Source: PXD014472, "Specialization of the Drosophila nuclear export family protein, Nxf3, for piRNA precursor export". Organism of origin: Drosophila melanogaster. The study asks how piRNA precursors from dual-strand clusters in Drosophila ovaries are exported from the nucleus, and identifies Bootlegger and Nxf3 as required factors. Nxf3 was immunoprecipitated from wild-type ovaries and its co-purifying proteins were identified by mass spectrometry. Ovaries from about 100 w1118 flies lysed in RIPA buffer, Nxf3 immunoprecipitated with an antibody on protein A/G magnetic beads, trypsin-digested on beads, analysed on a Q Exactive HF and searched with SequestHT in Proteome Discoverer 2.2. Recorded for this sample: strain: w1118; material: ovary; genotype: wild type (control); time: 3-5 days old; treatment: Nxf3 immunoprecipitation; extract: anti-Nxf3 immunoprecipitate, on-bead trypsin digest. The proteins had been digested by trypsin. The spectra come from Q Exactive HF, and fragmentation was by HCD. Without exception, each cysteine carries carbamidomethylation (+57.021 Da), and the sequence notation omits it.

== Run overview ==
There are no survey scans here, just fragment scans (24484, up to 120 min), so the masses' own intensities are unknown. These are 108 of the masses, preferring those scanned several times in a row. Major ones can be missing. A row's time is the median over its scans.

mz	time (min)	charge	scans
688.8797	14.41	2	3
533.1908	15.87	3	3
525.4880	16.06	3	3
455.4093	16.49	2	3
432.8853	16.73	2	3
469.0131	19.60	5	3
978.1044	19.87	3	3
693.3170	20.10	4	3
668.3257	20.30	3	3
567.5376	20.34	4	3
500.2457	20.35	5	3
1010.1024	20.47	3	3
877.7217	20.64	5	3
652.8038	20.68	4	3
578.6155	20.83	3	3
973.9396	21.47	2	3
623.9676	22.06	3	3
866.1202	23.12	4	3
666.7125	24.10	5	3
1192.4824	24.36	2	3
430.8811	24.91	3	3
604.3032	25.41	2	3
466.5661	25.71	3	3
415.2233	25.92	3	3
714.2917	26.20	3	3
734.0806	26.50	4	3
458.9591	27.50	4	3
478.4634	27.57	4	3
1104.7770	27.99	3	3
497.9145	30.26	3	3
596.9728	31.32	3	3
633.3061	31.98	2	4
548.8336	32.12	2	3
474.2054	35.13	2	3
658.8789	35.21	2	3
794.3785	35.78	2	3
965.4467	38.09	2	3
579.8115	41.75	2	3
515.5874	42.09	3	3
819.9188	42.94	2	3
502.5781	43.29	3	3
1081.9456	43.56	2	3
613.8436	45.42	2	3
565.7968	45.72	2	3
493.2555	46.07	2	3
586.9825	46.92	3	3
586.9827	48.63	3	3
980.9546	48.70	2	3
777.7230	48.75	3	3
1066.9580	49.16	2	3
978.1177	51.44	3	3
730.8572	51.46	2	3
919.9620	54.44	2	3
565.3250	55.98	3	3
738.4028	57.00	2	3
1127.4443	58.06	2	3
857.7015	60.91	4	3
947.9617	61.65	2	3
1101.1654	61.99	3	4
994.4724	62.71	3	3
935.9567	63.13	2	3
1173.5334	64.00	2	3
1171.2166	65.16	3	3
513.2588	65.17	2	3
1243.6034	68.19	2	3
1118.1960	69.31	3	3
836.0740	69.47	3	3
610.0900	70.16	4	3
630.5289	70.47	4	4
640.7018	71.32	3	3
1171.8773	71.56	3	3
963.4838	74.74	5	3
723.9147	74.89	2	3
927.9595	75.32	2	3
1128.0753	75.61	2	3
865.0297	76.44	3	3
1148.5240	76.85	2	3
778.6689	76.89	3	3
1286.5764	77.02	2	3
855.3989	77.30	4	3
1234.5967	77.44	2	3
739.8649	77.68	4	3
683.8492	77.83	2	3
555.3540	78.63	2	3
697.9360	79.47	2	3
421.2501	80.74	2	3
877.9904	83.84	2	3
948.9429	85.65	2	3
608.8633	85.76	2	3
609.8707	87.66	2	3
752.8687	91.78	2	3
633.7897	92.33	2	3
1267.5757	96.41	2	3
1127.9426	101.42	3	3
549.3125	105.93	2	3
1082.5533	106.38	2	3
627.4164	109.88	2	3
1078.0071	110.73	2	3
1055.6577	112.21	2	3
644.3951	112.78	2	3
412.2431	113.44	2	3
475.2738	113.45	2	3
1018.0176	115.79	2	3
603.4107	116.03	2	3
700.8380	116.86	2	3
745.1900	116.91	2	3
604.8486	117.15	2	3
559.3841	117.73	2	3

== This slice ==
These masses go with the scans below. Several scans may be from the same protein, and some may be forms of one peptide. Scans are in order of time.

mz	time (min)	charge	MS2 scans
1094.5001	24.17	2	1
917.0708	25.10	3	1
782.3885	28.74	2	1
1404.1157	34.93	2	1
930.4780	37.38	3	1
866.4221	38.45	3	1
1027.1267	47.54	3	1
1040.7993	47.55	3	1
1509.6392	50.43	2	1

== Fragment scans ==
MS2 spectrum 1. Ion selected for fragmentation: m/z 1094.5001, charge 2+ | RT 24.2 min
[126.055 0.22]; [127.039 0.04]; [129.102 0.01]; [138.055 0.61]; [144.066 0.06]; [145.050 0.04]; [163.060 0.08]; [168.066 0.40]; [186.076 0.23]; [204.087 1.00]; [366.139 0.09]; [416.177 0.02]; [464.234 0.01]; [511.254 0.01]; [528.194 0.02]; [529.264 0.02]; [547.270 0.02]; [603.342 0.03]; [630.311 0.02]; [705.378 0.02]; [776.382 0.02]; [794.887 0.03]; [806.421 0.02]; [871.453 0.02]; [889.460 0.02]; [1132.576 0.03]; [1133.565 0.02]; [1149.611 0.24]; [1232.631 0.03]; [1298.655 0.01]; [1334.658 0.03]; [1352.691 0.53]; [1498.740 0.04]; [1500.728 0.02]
Assignment: SSSTALTQLN(+1038.38)K (90%)
Protein: Closca (clos, A8DQW8)
Peak assignments: y5 = 603.342, b6 = 547.270, b8 +TQ = 776.382, b9 +L = 889.460, y1-H2O = 129.102, b5-H2O = 416.177, b6-H2O = 529.264, b7-H2O = 630.311, b9-H2O = 871.453, ox HexNAc fragment = 138.055, ox HexNAc fragment = 144.066, ox HexNAc-2H2O = 168.066, ox HexNAc-H2O = 186.076, ox HexNAc = 204.087, ox HexHexNAc = 366.139, ox Hex2HexNAc = 528.194, Y0 = 1149.611, Y1 = 1352.691, Y1+Fuc = 1498.740

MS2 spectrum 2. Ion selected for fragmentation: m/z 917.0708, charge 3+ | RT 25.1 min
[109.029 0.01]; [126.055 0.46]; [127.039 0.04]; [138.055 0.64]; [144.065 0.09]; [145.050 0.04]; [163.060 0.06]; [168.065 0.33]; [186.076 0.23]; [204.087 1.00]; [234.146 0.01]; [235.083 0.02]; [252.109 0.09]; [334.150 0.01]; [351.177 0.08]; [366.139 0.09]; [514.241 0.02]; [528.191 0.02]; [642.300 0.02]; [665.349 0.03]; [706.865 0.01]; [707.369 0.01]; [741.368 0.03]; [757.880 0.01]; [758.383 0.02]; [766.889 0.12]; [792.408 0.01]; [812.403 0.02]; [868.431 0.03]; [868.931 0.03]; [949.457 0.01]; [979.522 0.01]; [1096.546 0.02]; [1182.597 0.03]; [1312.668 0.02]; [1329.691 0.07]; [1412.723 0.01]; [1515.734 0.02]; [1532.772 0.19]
Assignment: NHVYQVAGN(+1419.50)LSK (90%)
Protein: Vitellogenin receptor Yl (yl, P98163)
Peak assignments: y2 +SK = 234.146, y9 = 979.522, b2 +NH = 252.109, b3 +V = 351.177, b4 +Y = 514.241, b5 +Q = 642.300, b6 +V = 741.368, b7 +A = 812.403, b10 +GNL = 1096.546, b2-NH3 = 235.083, b3-NH3 = 334.150, ox HexNAc fragment = 138.055, ox HexNAc fragment = 144.065, ox HexNAc-2H2O = 168.065, ox HexNAc-H2O = 186.076, ox HexNAc = 204.087, ox HexHexNAc = 366.139, ox Hex2HexNAc = 528.191, Y0++ = 665.349, Y1++ = 766.889, Y2++ = 868.431, Y3++ = 949.457, Y0 = 1329.691, Y1 = 1532.772, Y2++ M+1 = 868.931

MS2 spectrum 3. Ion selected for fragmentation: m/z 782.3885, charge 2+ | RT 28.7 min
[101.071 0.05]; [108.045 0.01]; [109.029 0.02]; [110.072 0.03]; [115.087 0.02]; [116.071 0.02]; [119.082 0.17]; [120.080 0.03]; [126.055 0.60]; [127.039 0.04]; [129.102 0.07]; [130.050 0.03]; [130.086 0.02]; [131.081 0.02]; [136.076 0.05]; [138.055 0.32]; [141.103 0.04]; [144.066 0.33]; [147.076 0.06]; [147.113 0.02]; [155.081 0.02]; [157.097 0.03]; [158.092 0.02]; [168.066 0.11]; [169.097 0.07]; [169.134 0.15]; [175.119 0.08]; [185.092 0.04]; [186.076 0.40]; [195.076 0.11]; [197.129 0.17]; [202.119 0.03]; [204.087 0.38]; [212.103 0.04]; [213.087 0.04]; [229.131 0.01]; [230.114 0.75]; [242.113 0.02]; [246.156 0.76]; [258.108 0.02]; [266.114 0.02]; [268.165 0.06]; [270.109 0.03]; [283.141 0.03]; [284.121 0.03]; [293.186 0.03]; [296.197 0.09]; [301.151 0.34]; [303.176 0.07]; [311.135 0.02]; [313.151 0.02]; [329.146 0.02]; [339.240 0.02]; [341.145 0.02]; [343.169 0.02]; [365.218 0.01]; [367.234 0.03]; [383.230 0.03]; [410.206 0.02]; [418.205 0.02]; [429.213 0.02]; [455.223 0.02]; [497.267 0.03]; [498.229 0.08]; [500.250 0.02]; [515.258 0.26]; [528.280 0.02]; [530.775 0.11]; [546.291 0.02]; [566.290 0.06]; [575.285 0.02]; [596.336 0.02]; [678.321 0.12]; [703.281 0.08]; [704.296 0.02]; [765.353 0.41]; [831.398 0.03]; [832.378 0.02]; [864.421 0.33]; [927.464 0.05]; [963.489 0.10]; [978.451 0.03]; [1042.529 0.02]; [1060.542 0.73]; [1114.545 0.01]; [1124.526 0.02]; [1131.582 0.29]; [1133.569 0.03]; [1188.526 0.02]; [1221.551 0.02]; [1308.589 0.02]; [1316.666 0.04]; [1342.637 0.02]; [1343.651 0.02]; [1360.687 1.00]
Assignment: TQAPVVSYPGDAR plus O-linked sugar of composition HexNAc1 (+203.079 Da), site not determined (90%)
Protein: Papilin (Ppn, Q868Z9)
Peak assignments: y1 +R = 175.119, y2 +A = 246.156, y4 +GD = 418.205, y5 +P = 515.258, y6 +Y = 678.321, y7 +S = 765.353, y8 +V = 864.421, y9 +V = 963.489, y10 +P = 1060.542, y10++ = 530.775, y11 +A = 1131.582, y11++ = 566.290, b2 +TQ = 230.114, b3 +A = 301.151, b5 +PV = 497.267, b6 +V = 596.336, y1-NH3 = 158.092, y2-NH3 = 229.131, y3-H2O = 343.169, y5-NH3 = 498.229, y10-H2O = 1042.529, y11-NH3 = 1114.545, b2-H2O = 212.103, b2-NH3 = 213.087, b3-H2O = 283.141, b3-NH3 = 284.121, a2 = 202.119, ox HexNAc fragment = 138.055, ox HexNAc fragment = 144.066, ox HexNAc-2H2O = 168.066, ox HexNAc-H2O = 186.076, ox HexNAc = 204.087, Y0 = 1360.687, int(AP-CO) = 141.103, int(PG) = 155.081, int(AP) = 169.097, int(PV-CO) = 169.134, int(PV) = 197.129, int(APV) = 268.165, int(PGD) = 270.109, int(PVV) = 296.197, int(PGDA) = 341.145, int(APVV) = 367.234, int(PVVS) = 383.230, int(PVVSY) = 546.291, immonium Q = 101.071, immonium Y = 136.076

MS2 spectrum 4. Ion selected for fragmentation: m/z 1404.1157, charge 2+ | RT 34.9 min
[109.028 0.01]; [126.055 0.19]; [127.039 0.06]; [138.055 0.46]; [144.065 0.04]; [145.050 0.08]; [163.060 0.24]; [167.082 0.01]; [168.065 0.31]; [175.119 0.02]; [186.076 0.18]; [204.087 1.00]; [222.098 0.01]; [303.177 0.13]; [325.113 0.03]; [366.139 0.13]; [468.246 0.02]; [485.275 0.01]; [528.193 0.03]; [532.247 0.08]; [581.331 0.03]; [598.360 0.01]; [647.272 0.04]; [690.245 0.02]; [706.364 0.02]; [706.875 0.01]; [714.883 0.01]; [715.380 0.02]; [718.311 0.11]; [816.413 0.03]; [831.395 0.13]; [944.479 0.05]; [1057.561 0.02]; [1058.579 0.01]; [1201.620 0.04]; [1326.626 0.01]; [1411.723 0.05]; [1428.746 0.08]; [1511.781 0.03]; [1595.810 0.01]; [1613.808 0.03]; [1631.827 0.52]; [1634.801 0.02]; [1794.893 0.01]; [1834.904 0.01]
Assignment: IN(+1378.48)GSLIIADNDQR (90%)
Protein: Vitellogenin receptor Yl (yl, P98163)
Peak assignments: y1 +R = 175.119, y2 +Q = 303.177, y4 +ND = 532.247, y5 +D = 647.272, y6 +A = 718.311, y7 +I = 831.395, y8 +I = 944.479, y9 +L = 1057.561, y11 +GS = 1201.620, b5 = 485.275, b6 +I = 598.360, b5-NH3 = 468.246, b6-NH3 = 581.331, ox HexNAc fragment = 138.055, ox HexNAc fragment = 144.065, ox HexNAc-2H2O = 168.065, ox HexNAc-H2O = 186.076, ox HexNAc = 204.087, ox HexHexNAc = 366.139, ox Hex2HexNAc = 528.193, Y1++ = 816.413, Y0 = 1428.746, Y1 = 1631.827, Y2 = 1834.904

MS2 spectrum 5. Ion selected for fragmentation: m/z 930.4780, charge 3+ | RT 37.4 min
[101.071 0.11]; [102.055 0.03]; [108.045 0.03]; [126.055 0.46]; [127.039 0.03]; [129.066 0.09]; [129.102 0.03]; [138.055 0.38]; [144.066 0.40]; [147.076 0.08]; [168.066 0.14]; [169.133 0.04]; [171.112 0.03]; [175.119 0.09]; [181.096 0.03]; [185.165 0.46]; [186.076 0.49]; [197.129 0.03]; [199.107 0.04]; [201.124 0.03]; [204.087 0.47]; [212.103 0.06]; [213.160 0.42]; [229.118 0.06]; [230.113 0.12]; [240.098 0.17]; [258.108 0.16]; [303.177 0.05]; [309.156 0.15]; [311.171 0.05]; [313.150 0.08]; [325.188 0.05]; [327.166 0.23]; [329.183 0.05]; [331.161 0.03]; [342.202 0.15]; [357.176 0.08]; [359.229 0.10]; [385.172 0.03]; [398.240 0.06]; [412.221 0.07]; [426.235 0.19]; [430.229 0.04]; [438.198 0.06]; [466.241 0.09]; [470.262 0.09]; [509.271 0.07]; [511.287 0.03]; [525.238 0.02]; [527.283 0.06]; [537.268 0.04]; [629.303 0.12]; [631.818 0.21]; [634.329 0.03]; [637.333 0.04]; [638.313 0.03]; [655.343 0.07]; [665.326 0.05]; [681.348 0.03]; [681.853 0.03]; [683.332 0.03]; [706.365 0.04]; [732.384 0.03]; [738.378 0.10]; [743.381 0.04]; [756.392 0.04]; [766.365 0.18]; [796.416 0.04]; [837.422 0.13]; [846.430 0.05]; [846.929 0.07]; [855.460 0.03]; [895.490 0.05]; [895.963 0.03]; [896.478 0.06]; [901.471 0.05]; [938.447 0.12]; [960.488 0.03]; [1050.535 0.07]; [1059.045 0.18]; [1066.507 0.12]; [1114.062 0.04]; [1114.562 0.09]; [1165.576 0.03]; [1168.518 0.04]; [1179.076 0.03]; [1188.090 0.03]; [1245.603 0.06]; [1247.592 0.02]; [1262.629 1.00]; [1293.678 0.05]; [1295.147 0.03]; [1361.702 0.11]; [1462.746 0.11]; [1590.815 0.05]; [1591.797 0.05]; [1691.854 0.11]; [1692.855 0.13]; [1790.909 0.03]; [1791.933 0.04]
Assignment: IVEQPTQVTQTVPVQTAHYYQR plus O-linked sugar of composition HexNAc1 (+203.079 Da), site not determined (90%)
Protein: Fondue, isoform B (fon, Q9VIX7)
Peak assignments: y1 +R = 175.119, y2 +Q = 303.177, y3 +Y = 466.241, y4 +Y = 629.303, y5 +H = 766.365, y7 +TA = 938.447, y8 +Q = 1066.507, y9 +V = 1165.576, y10 +P = 1262.629, y10++ = 631.818, y11 +V = 1361.702, y11++ = 681.348, y12 +T = 1462.746, y13 +Q = 1590.815, y14 +T = 1691.854, y14++ = 846.430, y15 +V = 1790.909, y15++ = 895.963, y18++ +PTQ = 1059.045, b2 +IV = 213.160, b3 +E = 342.202, b4 +Q = 470.262, b7 +PTQ = 796.416, b8 +V = 895.490, y10-NH3 = 1245.603, y14-H2O++ = 837.422, y18-NH3++ = 1050.535, y19-H2O++ = 1114.062, y19-NH3++ = 1114.562, y20-NH3++ = 1179.076, a2 = 185.165, ox HexNAc fragment = 138.055, ox HexNAc fragment = 144.066, ox HexNAc-2H2O = 168.066, ox HexNAc-H2O = 186.076, ox HexNAc = 204.087, Y0++ = 1293.678, int(VP-CO) = 169.133, int(PT-CO) = 171.112, int(PT-H2O) = 181.096, int(VP) = 197.129, int(PT) = 199.107, int(VT) = 201.124, int(TQ-H2O) = 212.103, int(VE) = 229.118, int(TQ) = 230.113, int(EQ-H2O) = 240.098, int(EQ) = 258.108, int(QPT-H2O) = 309.156, int(TQV-H2O) = 311.171, int(TQT-H2O) = 313.150, int(PVQ) = 325.188, int(QPT) = 327.166, int(TQV) = 329.183, int(TQT) = 331.161, int(VEQ) = 357.176, int(PTQV) = 426.235, int(TQVT) = 430.229, int(PTQVT) = 527.283, int(PVQTAH) = 634.329, int(PTQVTQ) = 655.343, immonium Q = 101.071, immonium E = 102.055, y11++ M+1 = 681.853, y14++ M+1 = 846.929, y14 M+1 = 1692.855

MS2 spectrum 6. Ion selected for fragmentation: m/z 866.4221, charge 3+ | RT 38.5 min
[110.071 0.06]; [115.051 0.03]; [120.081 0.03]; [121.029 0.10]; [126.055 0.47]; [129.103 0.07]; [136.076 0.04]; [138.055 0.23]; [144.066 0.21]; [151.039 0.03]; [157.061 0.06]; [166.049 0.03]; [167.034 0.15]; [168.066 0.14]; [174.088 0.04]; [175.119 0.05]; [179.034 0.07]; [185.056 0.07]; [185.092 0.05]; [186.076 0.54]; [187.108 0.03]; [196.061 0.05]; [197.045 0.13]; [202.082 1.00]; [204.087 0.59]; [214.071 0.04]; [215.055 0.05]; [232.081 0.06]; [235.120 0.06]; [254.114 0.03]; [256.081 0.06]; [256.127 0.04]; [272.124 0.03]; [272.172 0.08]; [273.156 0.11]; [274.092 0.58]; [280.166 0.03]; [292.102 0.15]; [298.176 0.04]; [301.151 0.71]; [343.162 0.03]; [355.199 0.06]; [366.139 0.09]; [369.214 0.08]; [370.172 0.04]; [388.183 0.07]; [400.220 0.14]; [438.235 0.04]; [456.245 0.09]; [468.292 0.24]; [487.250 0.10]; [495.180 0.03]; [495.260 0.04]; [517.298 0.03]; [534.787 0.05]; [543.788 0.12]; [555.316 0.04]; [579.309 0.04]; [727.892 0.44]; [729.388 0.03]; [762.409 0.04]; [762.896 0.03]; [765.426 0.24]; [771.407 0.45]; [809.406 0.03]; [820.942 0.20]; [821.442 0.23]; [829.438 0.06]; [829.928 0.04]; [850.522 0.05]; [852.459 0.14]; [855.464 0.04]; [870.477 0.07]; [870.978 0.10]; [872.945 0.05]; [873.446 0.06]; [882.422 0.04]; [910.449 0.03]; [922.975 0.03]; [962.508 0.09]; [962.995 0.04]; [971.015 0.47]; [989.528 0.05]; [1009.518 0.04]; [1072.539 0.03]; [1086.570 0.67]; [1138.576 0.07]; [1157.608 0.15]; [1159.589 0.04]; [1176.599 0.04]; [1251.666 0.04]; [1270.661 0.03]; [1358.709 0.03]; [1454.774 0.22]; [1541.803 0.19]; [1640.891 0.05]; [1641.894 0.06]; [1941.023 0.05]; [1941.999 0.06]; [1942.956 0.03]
Assignment: no reliable match

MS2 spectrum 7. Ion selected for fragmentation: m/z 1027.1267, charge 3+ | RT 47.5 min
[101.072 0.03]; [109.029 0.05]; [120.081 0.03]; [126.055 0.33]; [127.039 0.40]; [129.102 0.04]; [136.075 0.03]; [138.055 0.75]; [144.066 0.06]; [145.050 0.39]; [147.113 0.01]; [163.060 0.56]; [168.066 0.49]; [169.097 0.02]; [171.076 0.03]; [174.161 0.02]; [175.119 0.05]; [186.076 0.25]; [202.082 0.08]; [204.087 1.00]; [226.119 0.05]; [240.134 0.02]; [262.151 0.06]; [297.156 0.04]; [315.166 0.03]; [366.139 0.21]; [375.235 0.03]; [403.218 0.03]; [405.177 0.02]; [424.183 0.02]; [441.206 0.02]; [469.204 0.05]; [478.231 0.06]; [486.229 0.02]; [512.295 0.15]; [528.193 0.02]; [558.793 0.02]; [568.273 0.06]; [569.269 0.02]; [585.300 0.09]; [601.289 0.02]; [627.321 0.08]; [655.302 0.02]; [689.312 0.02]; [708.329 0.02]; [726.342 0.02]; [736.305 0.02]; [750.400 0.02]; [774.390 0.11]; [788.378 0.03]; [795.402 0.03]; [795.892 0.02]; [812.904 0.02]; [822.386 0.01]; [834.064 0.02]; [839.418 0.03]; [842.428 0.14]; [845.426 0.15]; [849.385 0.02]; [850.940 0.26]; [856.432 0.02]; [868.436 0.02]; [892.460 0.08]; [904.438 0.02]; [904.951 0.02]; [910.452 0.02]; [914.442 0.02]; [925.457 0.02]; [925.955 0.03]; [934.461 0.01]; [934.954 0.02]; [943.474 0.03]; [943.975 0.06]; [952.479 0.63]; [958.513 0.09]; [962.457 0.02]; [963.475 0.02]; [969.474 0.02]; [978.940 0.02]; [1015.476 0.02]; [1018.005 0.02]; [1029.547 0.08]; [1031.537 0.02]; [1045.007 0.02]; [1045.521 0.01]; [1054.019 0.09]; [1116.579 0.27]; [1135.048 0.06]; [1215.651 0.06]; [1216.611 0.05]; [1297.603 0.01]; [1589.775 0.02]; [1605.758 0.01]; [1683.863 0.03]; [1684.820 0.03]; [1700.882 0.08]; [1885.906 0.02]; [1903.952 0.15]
Assignment: SNLGN(+1378.48)VSALAFDHLSR (90%)
Protein: Vitellogenin receptor Yl (yl, P98163)
Peak assignments: y1 +R = 175.119, y2 +S = 262.151, y3 +L = 375.235, y4 +H = 512.295, y5 +D = 627.321, y6 +F = 774.390, y7 +A = 845.426, y8 +L = 958.513, y9 +A = 1029.547, y10 +S = 1116.579, y10++ = 558.793, y11 +V = 1215.651, y14++ +LGN = 750.400, b2 +SN = 202.082, b3 +L = 315.166, b5 +GN = 486.229, b6 +V = 585.300, b3-H2O = 297.156, b5-NH3 = 469.204, b6-NH3 = 568.273, b7-NH3 = 655.302, b8-NH3 = 726.342, b9-NH3 = 839.418, ox HexNAc fragment = 138.055, ox HexNAc fragment = 144.066, ox HexNAc-2H2O = 168.066, ox HexNAc-H2O = 186.076, ox HexNAc = 204.087, ox HexHexNAc = 366.139, ox Hex2HexNAc = 528.193, Y0++ = 850.940, Y1++ = 952.479, Y2++ = 1054.019, Y3++ = 1135.048, Y0 = 1700.882, Y1 = 1903.952, immonium F = 120.081

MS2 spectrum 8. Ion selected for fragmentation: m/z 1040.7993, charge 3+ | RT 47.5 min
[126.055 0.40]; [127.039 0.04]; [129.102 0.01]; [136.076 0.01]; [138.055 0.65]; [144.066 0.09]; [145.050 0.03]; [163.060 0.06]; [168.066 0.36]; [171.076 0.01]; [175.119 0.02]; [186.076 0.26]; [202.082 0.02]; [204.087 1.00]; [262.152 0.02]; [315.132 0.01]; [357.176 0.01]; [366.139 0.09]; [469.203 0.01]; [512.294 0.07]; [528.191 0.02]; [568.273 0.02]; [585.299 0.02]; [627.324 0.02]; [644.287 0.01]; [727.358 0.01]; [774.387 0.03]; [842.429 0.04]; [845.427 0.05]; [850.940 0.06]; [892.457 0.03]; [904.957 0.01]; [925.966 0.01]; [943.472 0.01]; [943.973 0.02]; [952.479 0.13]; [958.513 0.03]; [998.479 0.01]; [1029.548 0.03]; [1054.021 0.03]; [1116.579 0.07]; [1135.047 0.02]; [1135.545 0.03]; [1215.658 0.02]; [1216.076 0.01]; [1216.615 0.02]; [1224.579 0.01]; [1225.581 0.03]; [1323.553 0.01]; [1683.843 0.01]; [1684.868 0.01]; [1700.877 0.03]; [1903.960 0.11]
Assignment: SNLGN(+1419.50)VSALAFDHLSR (90%)
Protein: Vitellogenin receptor Yl (yl, P98163)
Peak assignments: y1 +R = 175.119, y2 +S = 262.152, y4 +HL = 512.294, y5 +D = 627.324, y6 +F = 774.387, y7 +A = 845.427, y8 +L = 958.513, y9 +A = 1029.548, y10 +S = 1116.579, y11 +V = 1215.658, b2 +SN = 202.082, b6 = 585.299, b5-NH3 = 469.203, b6-NH3 = 568.273, ox HexNAc fragment = 138.055, ox HexNAc fragment = 144.066, ox HexNAc-2H2O = 168.066, ox HexNAc-H2O = 186.076, ox HexNAc = 204.087, ox HexHexNAc = 366.139, ox Hex2HexNAc = 528.191, Y0++ = 850.940, Y1++ = 952.479, Y2++ = 1054.021, Y3++ = 1135.047, Y4++ = 1216.076, Y0 = 1700.877, Y1 = 1903.960, Y3++ M+1 = 1135.545

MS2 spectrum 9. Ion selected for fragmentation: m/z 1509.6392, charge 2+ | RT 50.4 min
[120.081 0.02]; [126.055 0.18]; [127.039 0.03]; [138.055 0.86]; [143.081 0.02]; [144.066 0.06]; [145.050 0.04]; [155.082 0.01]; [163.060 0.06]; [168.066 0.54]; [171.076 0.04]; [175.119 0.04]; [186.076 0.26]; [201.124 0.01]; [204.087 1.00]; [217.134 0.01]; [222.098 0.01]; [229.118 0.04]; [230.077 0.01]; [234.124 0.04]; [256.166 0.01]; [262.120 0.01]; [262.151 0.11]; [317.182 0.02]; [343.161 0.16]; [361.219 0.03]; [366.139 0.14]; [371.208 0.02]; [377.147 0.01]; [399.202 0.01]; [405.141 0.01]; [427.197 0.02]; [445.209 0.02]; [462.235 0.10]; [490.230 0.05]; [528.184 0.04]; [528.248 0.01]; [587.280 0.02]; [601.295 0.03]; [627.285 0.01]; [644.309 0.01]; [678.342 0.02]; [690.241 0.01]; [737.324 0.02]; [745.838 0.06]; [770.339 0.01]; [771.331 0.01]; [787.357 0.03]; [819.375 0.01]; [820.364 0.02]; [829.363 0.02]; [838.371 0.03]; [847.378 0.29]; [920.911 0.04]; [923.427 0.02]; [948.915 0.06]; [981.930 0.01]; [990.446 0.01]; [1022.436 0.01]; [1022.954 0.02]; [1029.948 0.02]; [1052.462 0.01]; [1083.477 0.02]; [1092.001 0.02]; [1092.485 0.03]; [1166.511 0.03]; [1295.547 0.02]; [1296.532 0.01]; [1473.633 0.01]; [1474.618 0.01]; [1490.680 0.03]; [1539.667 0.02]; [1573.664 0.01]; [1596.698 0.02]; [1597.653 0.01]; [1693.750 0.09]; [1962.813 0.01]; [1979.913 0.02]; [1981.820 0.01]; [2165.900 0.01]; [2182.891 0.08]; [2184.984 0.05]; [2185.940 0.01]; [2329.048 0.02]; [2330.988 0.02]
Assignment: LDNFPGPFENENMN(+1038.38)VSR (90%)
Protein: GH20802p (Dmel\CG2233, Q9W3L4)
Peak assignments: y1 +R = 175.119, y2 +S = 262.151, y3 +V = 361.219, y9 = 1092.485, y13 = 1490.680, y13++ = 745.838, y14++ +F = 819.375, b2 +LD = 229.118, b3 +N = 343.161, b4 +F = 490.230, b5 +P = 587.280, b6 +G = 644.309, y13-NH3 = 1473.633, y13-NH3++ = 737.324, a2 = 201.124, a4 = 462.235, ox HexNAc fragment = 138.055, ox HexNAc fragment = 144.066, ox HexNAc-2H2O = 168.066, ox HexNAc-H2O = 186.076, ox HexNAc = 204.087, ox HexHexNAc = 366.139, Y0++ = 990.446, Y1+Fuc = 2329.048, int(PG) = 155.082, int(DN) = 230.077, int(NF-CO) = 234.124, int(NF) = 262.120, int(DNF) = 377.147, int(FPGP) = 399.202, int(PGPFE) = 528.248, immonium F = 120.081

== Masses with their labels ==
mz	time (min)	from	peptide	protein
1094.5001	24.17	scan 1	SSSTALTQLN(+1038.38)K	clos
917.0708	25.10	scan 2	NHVYQVAGN(+1419.50)LSK	yl
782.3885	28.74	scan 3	TQAPVVSYPGDAR with O-linked sugar of composition HexNAc1 (+203.079 Da); the site is not settled	Ppn
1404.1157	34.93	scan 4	IN(+1378.48)GSLIIADNDQR	yl
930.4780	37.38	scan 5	IVEQPTQVTQTVPVQTAHYYQR and O-linked sugar of composition HexNAc1 (+203.079 Da), position not fixed by the fragments	fon
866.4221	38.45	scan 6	unknown	-
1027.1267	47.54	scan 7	SNLGN(+1378.48)VSALAFDHLSR	yl
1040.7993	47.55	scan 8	SNLGN(+1419.50)VSALAFDHLSR	yl
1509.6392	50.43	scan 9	LDNFPGPFENENMN(+1038.38)VSR	GH20802p (Q9W3L4)

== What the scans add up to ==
- Scans 2, 4, 7 and 8: 3 peptides of Vitellogenin receptor Yl (yl, P98163). These scans cover residues 421-432, 748-760 and 778-793 of its 1984 residues.